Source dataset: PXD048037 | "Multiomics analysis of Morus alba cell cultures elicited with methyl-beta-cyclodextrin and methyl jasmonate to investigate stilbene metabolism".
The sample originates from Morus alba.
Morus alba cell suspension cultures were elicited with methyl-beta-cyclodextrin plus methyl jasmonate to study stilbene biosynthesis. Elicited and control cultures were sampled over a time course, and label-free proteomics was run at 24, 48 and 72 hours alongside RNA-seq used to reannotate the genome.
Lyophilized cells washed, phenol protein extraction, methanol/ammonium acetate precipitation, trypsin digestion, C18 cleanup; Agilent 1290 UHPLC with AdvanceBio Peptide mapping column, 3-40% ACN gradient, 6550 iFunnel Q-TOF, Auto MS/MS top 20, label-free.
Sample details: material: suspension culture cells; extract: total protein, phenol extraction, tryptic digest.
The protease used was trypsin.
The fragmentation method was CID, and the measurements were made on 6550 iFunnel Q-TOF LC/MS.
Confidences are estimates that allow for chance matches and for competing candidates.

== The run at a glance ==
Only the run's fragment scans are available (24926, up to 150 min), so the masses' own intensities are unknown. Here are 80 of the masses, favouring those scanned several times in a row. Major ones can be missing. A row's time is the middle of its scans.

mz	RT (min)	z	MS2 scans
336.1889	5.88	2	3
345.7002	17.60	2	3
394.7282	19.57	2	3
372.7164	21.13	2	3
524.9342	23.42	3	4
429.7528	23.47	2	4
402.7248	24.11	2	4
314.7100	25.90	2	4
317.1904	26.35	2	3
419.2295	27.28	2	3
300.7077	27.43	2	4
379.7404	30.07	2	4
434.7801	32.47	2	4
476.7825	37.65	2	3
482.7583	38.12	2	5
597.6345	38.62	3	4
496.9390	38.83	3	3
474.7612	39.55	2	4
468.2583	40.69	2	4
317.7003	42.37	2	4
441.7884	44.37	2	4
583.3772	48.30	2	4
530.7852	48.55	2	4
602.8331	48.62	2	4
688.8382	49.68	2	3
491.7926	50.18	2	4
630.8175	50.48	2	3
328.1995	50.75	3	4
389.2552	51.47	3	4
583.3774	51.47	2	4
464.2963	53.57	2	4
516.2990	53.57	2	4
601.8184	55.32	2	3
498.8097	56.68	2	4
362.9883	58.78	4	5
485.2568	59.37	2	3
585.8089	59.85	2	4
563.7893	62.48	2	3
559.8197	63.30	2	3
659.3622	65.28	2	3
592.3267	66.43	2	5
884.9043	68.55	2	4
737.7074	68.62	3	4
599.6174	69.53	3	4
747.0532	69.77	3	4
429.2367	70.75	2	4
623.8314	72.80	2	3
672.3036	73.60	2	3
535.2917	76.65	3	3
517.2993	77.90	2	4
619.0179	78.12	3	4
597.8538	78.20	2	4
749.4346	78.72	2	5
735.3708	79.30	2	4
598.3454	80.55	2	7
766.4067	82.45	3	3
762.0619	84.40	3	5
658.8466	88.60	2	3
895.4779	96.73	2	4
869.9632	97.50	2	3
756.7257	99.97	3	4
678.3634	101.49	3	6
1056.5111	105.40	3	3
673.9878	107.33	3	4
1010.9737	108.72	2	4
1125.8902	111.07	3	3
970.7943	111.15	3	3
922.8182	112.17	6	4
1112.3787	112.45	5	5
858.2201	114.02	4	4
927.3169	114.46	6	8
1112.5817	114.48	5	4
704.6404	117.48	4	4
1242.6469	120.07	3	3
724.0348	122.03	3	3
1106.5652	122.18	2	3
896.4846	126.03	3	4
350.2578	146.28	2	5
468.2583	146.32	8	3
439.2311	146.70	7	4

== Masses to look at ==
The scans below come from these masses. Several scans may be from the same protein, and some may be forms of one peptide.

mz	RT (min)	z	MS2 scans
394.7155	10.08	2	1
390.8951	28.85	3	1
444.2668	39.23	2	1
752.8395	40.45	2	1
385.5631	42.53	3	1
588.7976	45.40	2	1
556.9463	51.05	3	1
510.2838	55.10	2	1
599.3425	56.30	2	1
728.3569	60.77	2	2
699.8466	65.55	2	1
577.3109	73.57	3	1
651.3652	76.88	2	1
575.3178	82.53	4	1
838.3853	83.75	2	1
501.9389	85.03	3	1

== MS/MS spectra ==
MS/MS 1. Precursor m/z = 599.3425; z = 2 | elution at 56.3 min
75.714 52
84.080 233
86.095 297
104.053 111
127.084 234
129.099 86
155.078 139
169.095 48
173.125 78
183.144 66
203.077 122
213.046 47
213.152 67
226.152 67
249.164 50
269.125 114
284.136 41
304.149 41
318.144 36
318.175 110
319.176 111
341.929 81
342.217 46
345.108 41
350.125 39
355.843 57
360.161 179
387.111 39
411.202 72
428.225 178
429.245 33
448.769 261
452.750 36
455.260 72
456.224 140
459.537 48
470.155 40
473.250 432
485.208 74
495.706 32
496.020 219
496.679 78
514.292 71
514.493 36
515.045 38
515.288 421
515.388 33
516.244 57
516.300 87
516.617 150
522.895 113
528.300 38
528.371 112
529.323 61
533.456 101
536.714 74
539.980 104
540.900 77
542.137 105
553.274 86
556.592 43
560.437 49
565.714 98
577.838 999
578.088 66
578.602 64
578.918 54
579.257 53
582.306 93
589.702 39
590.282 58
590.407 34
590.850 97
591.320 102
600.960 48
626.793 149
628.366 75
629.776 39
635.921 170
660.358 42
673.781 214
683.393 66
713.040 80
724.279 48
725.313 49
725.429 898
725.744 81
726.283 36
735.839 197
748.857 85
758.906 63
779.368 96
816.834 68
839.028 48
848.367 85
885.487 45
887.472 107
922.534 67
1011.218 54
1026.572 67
What each peak is:
86.095  L/I immonium
104.053  M immonium
448.769  y8++
456.224  b4-NH3+
473.250  b4+
514.292  y9++
515.288  y5+
553.274  b5-NH3+
628.366  y6+
683.393  b6+
725.429  y7+
Best candidate: LGMK(carb)PIPGVSR
Est. probability: 90%
Source protein: Nascent polypeptide-associated complex subunit alpha-like protein (L484_002489, W9S3Y1, Morus notabilis)

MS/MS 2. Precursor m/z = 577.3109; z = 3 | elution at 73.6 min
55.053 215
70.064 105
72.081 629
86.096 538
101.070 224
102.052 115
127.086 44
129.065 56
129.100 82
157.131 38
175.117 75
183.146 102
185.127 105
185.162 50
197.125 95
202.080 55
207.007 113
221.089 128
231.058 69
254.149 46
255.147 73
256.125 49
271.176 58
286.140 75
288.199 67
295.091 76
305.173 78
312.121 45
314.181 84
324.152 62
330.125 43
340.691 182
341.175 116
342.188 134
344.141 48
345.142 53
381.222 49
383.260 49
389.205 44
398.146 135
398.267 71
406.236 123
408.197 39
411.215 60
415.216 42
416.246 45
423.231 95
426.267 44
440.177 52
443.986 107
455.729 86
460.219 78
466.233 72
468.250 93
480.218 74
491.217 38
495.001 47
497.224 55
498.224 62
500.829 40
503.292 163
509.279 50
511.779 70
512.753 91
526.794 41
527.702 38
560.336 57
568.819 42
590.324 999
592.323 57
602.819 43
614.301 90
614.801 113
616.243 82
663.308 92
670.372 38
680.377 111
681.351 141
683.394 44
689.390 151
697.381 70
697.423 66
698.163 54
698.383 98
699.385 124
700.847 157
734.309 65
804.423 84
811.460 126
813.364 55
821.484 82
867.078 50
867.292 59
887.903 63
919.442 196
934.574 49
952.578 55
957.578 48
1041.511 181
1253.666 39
What each peak is:
72.081  V immonium
86.096  L/I immonium
101.070  Q immonium
157.131  a2+
175.117  y1+
185.127  b2+
202.080  NS internal
231.058  DD internal
271.176  y2-NH3+
288.199  y2+
330.125  DDV internal
344.141  IDD internal
426.267  b4+
460.219  y8++
503.292  y4+
590.324  y5+
680.377  b7-H2O+
681.351  b7-NH3+
689.390  y6+
698.383  b7+
700.847  y13-NH3++
804.423  y7+
811.460  b8+
919.442  y8+
1041.511  b10+
Best candidate: IAQLNSAIDDVSSQLR
Est. probability: 99%
Source protein: Localized to the inner membrane of the chloroplast (L484_024832, W9QWH0, Morus notabilis)

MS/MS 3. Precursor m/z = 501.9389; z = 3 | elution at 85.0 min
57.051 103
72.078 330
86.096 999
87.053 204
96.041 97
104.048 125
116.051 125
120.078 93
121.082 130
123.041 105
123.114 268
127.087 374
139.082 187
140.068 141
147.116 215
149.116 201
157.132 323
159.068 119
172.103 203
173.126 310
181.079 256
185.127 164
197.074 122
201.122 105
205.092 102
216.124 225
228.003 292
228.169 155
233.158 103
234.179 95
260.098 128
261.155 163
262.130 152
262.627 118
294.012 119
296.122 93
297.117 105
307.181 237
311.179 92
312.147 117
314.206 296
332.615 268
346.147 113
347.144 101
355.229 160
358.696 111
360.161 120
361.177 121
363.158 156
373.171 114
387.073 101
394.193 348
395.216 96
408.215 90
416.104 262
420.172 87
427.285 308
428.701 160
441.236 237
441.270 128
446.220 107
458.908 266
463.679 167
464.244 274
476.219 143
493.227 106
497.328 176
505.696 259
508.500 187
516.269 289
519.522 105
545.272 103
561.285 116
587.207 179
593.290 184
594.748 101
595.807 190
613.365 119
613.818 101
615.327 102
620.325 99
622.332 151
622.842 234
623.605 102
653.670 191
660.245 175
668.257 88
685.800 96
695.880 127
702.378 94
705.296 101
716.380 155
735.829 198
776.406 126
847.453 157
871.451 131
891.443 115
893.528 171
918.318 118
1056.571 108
What each peak is: none made
Best candidate: not identified

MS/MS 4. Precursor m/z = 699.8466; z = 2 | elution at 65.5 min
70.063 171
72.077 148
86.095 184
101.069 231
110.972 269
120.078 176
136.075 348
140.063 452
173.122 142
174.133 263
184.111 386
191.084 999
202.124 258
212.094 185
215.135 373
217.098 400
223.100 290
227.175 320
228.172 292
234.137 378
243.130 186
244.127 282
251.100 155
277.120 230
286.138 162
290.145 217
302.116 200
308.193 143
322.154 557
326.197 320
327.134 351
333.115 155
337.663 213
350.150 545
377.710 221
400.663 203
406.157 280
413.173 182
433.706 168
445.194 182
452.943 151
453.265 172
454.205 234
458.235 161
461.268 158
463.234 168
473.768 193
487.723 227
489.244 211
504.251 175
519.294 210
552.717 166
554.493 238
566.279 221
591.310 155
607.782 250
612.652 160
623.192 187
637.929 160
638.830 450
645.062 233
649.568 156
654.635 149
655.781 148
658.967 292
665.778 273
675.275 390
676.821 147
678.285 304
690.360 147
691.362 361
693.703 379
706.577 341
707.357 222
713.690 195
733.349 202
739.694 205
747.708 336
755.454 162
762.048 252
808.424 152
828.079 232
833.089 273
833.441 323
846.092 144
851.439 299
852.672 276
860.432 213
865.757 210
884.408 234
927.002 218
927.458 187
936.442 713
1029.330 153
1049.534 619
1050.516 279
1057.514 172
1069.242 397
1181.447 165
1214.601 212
What each peak is:
86.095  L/I immonium
136.075  Y immonium
322.154  a2+
350.150  b2+
461.268  y4+
463.234  b3+
691.362  y6+
833.441  y8+
936.442  y9+
1049.534  y10+
Best candidate: YWLCAATENSIK
Est. probability: 55%
Source protein: RACK1-like protein (A0A192GQJ1, Morus notabilis), if the peptide is right

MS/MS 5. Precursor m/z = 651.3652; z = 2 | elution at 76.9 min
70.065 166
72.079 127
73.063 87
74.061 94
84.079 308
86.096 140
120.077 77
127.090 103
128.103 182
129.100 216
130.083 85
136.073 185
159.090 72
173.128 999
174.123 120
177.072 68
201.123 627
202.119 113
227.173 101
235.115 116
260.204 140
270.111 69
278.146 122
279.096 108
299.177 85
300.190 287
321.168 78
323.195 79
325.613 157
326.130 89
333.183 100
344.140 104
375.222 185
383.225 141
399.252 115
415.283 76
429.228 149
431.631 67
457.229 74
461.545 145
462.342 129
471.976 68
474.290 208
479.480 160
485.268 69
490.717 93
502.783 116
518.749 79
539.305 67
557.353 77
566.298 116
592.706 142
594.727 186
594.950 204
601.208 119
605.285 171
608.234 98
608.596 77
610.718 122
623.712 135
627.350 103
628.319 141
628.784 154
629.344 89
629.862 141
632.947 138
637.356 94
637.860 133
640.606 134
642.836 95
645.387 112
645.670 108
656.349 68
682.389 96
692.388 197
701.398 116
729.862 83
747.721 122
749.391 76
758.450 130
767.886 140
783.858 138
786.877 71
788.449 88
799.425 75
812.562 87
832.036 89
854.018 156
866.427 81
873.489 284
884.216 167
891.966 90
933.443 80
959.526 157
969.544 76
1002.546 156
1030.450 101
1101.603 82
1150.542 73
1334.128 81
What each peak is:
72.079  V immonium
84.079  K-NH3 immonium
86.096  L/I immonium
129.100  y1-H2O+
173.128  a2+
201.123  b2+
300.190  b3+
323.195  y5++
375.222  y3+
429.228  b4+
457.229  IVED internal
474.290  y4+
645.387  y5+
873.489  y7+
1002.546  y8+
1101.603  y9+
Best candidate: SIVEDLK(carb)VDLK
Est. probability: 90%
Source protein: RACK1-like protein (A0A192GQJ1, Morus notabilis)

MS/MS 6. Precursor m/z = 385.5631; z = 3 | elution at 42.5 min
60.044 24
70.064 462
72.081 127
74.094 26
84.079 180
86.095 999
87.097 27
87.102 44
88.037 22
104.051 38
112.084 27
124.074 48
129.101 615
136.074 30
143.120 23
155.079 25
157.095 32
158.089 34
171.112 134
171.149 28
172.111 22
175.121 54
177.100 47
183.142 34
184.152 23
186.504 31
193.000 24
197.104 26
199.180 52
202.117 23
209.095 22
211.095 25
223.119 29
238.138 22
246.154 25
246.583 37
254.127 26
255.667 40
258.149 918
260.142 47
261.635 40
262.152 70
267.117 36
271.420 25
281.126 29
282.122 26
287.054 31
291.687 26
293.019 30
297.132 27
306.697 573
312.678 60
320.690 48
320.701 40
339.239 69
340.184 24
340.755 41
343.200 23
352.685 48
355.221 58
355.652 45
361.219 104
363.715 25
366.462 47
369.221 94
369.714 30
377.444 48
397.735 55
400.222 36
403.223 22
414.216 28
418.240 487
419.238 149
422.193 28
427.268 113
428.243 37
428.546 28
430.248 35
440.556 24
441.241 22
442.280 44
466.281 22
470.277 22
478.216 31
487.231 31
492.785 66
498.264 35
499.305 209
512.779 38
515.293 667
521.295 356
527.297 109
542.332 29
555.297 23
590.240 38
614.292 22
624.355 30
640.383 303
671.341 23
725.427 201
Relative to scan 1, this peptide measures about 43.00 Da lighter. The peaks in common include that scan's y5+ and y7+. Moved by the same mass, divided by the ion's charge: scan 1's b4+ to 430.248, b6+ to 640.383, y8++ to 427.268, y9++ to 492.785.
What each peak is:
60.044  S immonium
70.064  P immonium
72.081  V immonium
84.079  K-NH3 immonium
86.095  L/I immonium
104.051  M immonium
129.101  GV-CO internal
143.120  a2+
157.095  GV internal
171.112  b2+
172.111  y3-H2O++
175.121  y1+
258.149  y5++
260.142  MK internal
262.152  y2+
339.239  KPI internal
361.219  y3+
369.221  b7++
397.735  b8++
414.216  GMKP internal
418.240  y4+
427.268  y8++
430.248  b4+
470.277  MKPI internal
492.785  y9++
498.264  y5-NH3+
499.305  a5+
512.779  y10-NH3++
515.293  y5+
521.295  y10++
527.297  b5+
640.383  b6+
725.427  y7+
Best candidate: LGMKPIPGVSR
Est. probability: 99%
Source protein: Nascent polypeptide-associated complex subunit alpha-like protein (L484_002489, W9S3Y1, Morus notabilis)

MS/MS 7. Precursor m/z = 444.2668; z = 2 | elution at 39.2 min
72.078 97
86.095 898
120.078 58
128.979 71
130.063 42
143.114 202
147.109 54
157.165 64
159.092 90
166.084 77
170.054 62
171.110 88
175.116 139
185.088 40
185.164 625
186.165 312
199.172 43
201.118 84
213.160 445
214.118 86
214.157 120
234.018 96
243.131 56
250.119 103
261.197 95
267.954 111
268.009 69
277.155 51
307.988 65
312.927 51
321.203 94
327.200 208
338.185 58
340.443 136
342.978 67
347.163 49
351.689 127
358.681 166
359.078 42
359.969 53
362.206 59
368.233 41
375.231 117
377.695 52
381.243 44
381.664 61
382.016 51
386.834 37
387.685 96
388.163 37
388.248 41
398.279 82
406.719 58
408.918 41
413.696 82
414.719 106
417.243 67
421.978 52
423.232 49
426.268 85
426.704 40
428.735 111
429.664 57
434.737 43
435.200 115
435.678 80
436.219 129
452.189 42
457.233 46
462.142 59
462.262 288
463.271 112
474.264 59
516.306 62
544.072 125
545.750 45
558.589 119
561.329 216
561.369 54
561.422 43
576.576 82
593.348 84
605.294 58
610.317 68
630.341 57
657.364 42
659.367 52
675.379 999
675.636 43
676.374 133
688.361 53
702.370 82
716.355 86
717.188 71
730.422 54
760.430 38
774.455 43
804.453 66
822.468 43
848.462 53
What each peak is:
72.078  V immonium
86.095  L/I immonium
175.116  y1+
185.164  a2+
213.160  b2+
327.200  b3+
338.185  y6++
375.231  y3+
426.268  b4+
462.262  y4+
561.329  y5+
657.364  y6-H2O+
675.379  y6+
774.455  y7+
Best candidate: IVNVSSLR
Est. probability: 99%
Source protein: Short-chain dehydrogenase/reductase 2 (L484_022552, W9QUP3, Morus notabilis)

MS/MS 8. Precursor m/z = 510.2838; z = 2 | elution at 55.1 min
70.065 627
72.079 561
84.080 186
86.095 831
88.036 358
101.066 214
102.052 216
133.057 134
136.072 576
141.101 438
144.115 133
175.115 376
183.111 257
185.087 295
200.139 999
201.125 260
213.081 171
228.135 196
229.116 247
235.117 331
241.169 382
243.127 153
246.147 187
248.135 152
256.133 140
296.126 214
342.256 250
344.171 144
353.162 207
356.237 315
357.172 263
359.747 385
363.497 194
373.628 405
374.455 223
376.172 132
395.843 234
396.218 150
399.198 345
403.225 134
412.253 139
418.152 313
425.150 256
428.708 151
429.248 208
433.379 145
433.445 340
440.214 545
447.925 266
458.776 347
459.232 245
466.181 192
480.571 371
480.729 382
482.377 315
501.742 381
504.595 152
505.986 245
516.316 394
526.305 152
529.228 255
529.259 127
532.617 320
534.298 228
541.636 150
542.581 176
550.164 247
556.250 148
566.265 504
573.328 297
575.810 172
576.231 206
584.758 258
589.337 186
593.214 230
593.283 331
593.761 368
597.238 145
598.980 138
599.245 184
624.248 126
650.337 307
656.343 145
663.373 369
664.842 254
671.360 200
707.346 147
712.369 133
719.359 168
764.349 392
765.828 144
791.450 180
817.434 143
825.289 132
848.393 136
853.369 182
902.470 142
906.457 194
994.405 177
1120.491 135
What each peak is:
86.095  L/I immonium
175.115  y1+
201.125  a2+
229.116  b2+
357.172  b3+
396.218  y6++
403.225  y3+
516.316  y4+
663.373  y5+
906.457  y7+
Best candidate: LDQFLIDR
Est. probability: 90%
Source protein: Tryptophan--tRNA ligase, cytoplasmic (L484_006457, W9S271, Morus notabilis)

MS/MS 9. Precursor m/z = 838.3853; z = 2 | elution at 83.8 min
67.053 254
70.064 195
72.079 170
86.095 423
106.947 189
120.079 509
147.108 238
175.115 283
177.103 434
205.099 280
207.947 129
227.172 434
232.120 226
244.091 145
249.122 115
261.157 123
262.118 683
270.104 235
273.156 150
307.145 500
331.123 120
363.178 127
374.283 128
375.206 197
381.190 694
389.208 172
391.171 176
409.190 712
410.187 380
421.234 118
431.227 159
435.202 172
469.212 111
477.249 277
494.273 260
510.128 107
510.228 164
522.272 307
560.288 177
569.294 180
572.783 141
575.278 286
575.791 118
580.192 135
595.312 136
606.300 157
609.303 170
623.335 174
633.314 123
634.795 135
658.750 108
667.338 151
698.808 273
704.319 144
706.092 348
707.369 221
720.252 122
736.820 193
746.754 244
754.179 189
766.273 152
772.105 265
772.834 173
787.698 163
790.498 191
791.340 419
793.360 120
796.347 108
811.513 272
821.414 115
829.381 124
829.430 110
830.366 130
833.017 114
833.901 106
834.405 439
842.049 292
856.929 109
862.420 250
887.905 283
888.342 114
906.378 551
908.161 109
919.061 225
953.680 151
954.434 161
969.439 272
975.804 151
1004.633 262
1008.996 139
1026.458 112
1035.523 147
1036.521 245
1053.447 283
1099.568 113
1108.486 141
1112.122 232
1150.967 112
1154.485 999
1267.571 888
What each peak is:
72.079  V immonium
86.095  L/I immonium
120.079  F immonium
177.103  a2+
205.099  b2+
262.118  b3+
381.190  a4+
389.208  y3+
391.171  b4-H2O+
409.190  b4+
494.273  a5+
522.272  b5+
575.278  y5+
704.319  y6+
791.340  y7+
829.381  precursor-H2O++
906.378  y8+
954.434  b9-H2O+
1053.447  y9+
1154.485  y10+
1267.571  y11+
Best candidate: GFGFITFDSEDAVDR
Est. probability: 99%
Source protein: DAZ-associated protein 1 (L484_005944, W9QSX8, Morus notabilis)

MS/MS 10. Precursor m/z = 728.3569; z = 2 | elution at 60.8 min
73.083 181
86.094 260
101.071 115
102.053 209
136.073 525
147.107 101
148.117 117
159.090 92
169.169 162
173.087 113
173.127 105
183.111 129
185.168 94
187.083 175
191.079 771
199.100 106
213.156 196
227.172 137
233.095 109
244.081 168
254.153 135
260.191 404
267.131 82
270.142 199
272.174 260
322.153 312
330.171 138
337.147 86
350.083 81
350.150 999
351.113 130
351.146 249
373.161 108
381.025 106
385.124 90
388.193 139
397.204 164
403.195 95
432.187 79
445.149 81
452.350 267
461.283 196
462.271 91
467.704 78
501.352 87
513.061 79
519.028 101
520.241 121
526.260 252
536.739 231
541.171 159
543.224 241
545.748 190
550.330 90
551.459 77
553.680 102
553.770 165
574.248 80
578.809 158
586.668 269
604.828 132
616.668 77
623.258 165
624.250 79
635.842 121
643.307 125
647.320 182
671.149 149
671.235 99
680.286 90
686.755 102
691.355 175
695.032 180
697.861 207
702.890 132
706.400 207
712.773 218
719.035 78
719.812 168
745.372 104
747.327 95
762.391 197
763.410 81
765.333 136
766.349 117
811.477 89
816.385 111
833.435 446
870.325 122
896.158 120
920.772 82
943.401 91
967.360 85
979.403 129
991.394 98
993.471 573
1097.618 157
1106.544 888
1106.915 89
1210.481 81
What each peak is:
86.094  L/I immonium
102.053  E immonium
136.073  Y immonium
159.090  W immonium
260.191  y2+
322.153  a2+
350.150  b2+
553.770  y10++
623.258  b4+
691.355  y6+
745.372  y7-NH3+
747.327  b6-H2O+
762.391  y7+
765.333  b6+
833.435  y8+
993.471  y9+
1106.544  y10+
Best candidate: YWLC(cam)AATENSIK
Est. probability: 90%
Source protein: RACK1-like protein (A0A192GQJ1, Morus notabilis)

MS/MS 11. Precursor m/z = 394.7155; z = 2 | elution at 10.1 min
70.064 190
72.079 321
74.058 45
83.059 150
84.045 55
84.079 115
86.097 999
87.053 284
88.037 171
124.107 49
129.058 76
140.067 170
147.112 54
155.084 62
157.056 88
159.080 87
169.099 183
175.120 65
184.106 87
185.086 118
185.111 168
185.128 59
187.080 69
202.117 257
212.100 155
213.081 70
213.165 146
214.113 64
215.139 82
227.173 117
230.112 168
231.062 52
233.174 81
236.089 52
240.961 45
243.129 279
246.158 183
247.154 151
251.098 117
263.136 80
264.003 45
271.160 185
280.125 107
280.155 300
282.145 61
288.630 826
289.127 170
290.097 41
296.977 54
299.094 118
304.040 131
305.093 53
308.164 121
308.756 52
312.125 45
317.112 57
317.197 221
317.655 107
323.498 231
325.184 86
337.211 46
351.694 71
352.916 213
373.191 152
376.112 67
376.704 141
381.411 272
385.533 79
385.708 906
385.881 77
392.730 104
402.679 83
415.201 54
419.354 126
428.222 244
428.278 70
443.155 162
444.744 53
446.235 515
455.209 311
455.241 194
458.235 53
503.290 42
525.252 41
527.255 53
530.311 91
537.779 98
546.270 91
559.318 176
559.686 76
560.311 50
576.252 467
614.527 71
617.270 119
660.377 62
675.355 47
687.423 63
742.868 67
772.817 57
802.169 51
What each peak is:
84.045  E-H2O immonium
86.097  L/I immonium
175.120  y1+
202.117  a2+
212.100  b2-H2O+
230.112  b2+
246.158  y2+
271.160  y5-H2O++
317.197  y3+
325.184  b3-H2O+
385.708  precursor-H2O++
428.222  y4-H2O+
446.235  y4+
455.209  b4-NH3+
559.318  y5+
660.377  y6+
Best candidate: QTLEAAR
Est. probability: 99%
Source protein: Ubiquilin-1 (L484_006581, W9S8S6, Morus notabilis)

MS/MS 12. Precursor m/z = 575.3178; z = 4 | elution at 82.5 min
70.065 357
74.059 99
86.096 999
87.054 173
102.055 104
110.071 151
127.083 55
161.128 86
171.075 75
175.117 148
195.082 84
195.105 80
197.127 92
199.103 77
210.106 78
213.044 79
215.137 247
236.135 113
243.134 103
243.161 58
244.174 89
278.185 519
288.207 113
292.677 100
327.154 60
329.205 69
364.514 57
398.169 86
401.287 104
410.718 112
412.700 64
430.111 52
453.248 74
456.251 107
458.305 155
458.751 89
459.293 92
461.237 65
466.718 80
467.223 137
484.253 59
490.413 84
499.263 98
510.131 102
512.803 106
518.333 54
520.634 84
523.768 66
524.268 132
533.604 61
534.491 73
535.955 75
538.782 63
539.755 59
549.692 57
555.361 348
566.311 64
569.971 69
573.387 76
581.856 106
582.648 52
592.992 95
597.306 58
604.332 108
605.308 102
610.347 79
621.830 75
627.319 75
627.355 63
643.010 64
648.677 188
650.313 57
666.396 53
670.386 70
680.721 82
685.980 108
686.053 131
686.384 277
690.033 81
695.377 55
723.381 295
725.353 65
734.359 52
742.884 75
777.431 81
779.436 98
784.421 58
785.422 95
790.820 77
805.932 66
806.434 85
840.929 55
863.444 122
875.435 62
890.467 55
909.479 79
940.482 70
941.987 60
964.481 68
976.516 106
What each peak is:
70.065  P immonium
86.096  L/I immonium
87.054  N immonium
102.055  a1+
110.071  H immonium
175.117  y1+
215.137  a2+
243.134  b2+
278.185  y5++
288.207  y2+
401.287  y3+
410.718  b7-H2O++
458.305  y4+
484.253  b8++
499.263  IDRN internal
555.361  y5+
627.355  b5+
666.396  y12++
670.386  y6+
686.053  y18+++
686.384  y18+++ isotope
723.381  b6-H2O+
779.436  y14++
784.421  y7+
805.932  b14-H2O++
806.434  b14-NH3++
863.444  b15-H2O++
940.482  b17-H2O++
Best candidate: EIIDRNPELAHILNDPGILR
Est. probability: 99%
Source protein: Ubiquilin-1 (L484_006581, W9S8S6, Morus notabilis)

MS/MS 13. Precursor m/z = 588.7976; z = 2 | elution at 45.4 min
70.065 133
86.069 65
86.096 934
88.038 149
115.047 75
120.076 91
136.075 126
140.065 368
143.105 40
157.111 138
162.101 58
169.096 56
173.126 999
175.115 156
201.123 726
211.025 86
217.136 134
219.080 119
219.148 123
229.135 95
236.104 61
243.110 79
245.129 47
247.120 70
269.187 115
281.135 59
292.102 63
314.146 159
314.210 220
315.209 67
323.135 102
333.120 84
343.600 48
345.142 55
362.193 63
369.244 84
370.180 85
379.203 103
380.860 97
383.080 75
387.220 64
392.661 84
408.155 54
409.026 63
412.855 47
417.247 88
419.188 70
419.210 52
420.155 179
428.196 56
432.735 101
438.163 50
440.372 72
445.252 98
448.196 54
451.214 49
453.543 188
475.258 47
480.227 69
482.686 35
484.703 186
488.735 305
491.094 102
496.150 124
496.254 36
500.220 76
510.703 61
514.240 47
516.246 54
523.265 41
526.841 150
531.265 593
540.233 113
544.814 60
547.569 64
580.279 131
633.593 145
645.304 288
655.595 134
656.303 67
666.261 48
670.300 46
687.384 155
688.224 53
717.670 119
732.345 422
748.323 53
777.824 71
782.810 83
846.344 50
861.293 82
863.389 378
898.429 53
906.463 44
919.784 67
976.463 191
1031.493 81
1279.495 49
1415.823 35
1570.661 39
What each peak is:
70.065  P immonium
86.096  L/I immonium
173.126  a2+
201.123  b2+
217.136  IM-CO internal
219.080  MS internal
245.129  IM internal
314.210  b3+
333.120  MSN internal
445.252  b4+
480.227  y8-NH3++
488.735  y8++
514.240  y4-NH3+
531.265  y4+
580.279  precursor-NH3++
645.304  y5+
732.345  y6+
846.344  y7-NH3+
863.389  y7+
976.463  y8+
Best candidate: SLIMSNPQMR
Est. probability: 99%
Source protein: Ubiquilin-1 (L484_006581, W9S8S6, Morus notabilis)

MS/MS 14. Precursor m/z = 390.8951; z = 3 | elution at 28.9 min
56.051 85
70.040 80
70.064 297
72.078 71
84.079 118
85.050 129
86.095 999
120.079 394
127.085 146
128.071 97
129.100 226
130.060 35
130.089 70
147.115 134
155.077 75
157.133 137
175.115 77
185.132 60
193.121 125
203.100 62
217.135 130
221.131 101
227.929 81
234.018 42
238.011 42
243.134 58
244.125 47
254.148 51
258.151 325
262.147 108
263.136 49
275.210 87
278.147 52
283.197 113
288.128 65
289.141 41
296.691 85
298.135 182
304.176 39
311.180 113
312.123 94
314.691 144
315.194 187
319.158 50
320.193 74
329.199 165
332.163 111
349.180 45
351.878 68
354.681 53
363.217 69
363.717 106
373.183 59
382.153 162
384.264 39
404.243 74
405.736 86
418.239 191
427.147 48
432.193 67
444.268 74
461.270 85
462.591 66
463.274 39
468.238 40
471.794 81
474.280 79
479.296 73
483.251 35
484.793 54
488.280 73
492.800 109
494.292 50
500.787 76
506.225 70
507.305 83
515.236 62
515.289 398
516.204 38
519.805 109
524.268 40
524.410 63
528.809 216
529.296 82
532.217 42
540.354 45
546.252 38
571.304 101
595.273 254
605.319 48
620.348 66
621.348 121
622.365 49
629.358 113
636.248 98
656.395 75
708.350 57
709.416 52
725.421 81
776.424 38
Relative to scan 6, this peptide measures about 16.00 Da heavier. Recurring here: that scan's y2+, y4+, y5+, y5++ and y7+. Shifted by that mass, divided by the ion's charge: scan 6's b8++ to 405.736, y9++ to 500.787, y10++ to 529.296.
What each peak is:
70.064  P immonium
72.078  V immonium
86.095  L/I immonium
254.148  b3-CH4SO+
258.151  y5++
262.147  y2+
314.691  y6++
363.217  y7++
405.736  b8++
418.239  y4+
479.296  b5-CH4SO+
500.787  y9++
515.289  y5+
529.296  y10++
725.421  y7+
Best candidate: LGM(ox)KPIPGVSR
Est. probability: 99%
Source protein: Nascent polypeptide-associated complex subunit alpha-like protein (L484_002489, W9S3Y1, Morus notabilis)

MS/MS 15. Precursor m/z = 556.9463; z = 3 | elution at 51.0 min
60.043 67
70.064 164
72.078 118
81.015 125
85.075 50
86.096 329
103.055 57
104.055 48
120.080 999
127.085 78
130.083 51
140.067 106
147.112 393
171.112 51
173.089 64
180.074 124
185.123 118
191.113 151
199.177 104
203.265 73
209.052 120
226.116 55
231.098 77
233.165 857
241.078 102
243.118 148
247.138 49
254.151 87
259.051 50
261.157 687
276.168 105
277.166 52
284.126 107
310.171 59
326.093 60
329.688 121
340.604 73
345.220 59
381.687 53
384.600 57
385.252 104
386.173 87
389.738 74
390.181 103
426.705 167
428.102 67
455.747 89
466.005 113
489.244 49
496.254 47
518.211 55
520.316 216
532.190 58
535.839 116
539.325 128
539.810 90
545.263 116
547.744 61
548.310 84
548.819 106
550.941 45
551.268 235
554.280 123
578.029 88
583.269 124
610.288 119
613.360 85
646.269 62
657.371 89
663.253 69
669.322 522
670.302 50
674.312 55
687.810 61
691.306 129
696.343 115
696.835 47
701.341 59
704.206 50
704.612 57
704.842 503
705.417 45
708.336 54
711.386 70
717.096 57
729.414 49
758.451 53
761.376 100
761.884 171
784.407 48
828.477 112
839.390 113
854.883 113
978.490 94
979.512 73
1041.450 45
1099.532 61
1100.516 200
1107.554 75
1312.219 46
What each peak is:
70.064  P immonium
86.096  L/I immonium
120.080  F immonium
147.112  y1+
231.098  TE internal
233.165  a2+
261.157  b2+
310.171  y2+
520.316  y4+
545.263  y9-H2O++
550.941  precursor-H2O+++
551.268  precursor-NH3+++
554.280  y9++
610.288  y10-NH3++
657.371  y5+
669.322  y11++
704.842  y12++
711.386  y6-NH3+
761.376  y13++
761.884  y13++ isotope
978.490  y8+
1107.554  y9+
Best candidate: FLATEESYAHPIYK
Est. probability: 99%
Source protein: Putative nitronate monooxygenase (L484_010808, W9SAP4, Morus notabilis)

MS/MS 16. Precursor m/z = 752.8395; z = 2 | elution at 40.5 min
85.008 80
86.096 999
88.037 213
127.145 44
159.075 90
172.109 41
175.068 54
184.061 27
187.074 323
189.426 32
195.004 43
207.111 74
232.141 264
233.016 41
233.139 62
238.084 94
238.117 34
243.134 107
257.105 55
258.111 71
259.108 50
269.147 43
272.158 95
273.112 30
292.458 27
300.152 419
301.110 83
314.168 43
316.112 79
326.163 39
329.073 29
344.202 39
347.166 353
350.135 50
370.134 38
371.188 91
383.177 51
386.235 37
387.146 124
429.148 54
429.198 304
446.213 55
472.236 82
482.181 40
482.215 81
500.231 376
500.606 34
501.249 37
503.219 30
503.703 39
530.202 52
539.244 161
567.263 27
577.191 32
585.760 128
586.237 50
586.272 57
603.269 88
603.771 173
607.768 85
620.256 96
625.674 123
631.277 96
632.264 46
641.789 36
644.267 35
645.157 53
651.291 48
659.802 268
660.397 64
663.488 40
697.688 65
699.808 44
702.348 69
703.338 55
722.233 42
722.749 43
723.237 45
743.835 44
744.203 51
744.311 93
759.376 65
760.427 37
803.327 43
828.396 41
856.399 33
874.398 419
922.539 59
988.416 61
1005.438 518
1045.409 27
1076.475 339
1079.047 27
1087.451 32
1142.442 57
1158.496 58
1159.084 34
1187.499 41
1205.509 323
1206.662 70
What each peak is:
86.096  L/I immonium
159.075  a2+
187.074  b2+
232.141  y2+
243.134  IE internal
272.158  a3+
300.152  b3+
314.168  AIE internal
347.166  y3+
371.188  y7-H2O++
429.198  b4+
472.236  a5+
500.231  b5+
503.219  y9++
603.269  y11++
631.277  b6+
651.291  y12-NH3++
659.802  y12++
702.348  y6+
743.835  precursor-H2O++
744.311  precursor-NH3++
759.376  y7+
803.327  b8+
856.399  y8-H2O+
874.398  y8+
988.416  y9-NH3+
1005.438  y9+
1045.409  b10+
1076.475  y10+
1158.496  b11+
1187.499  y11-H2O+
1205.509  y11+
Best candidate: DAIEAMN(deam)GQNLDGR
Est. probability: 98%
Source protein: Glycine-rich RNA-binding protein 7 (L484_018550, W9QGZ6, Morus notabilis)

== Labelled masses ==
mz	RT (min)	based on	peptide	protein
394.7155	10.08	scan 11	QTLEAAR	Ubiquilin-1 (W9S8S6)
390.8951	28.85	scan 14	LGM(ox)KPIPGVSR	Nascent polypeptide-associated complex subunit alpha-like protein (W9S3Y1)
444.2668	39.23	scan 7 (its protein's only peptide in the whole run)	IVNVSSLR	Short-chain dehydrogenase/reductase 2 (W9QUP3) (rests on one peptide)
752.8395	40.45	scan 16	DAIEAMN(deam)GQNLDGR	Glycine-rich RNA-binding protein 7 (W9QGZ6)
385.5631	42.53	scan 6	LGMKPIPGVSR	Nascent polypeptide-associated complex subunit alpha-like protein (W9S3Y1)
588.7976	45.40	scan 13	SLIMSNPQMR	Ubiquilin-1 (W9S8S6)
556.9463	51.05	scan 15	FLATEESYAHPIYK	Putative nitronate monooxygenase (W9SAP4)
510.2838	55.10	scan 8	LDQFLIDR	Tryptophan--tRNA ligase, cytoplasmic (W9S271)
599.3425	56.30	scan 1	LGMK(carb)PIPGVSR	Nascent polypeptide-associated complex subunit alpha-like protein (W9S3Y1)
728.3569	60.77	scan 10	YWLC(cam)AATENSIK	RACK1-like protein (A0A192GQJ1)
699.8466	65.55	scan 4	YWLCAATENSIK (uncertain)	RACK1-like protein (A0A192GQJ1), if the peptide is right
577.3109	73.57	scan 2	IAQLNSAIDDVSSQLR	Localized to the inner membrane of the chloroplast (W9QWH0)
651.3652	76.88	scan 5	SIVEDLK(carb)VDLK	RACK1-like protein (A0A192GQJ1)
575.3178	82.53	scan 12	EIIDRNPELAHILNDPGILR	Ubiquilin-1 (W9S8S6)
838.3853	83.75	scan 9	GFGFITFDSEDAVDR	DAZ-associated protein 1 (W9QSX8)
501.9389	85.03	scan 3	not assigned	-

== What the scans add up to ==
- Scans 5 and 10: 2 peptides of RACK1-like protein (A0A192GQJ1, Morus notabilis). These scans cover residues 250-261 and 269-279 of its 330 residues. Scan 4 may belong here too.
- Scans 11, 12 and 13: 3 peptides of Ubiquilin-1 (L484_006581, W9S8S6, Morus notabilis). These scans cover residues 201-237 of its 553 residues.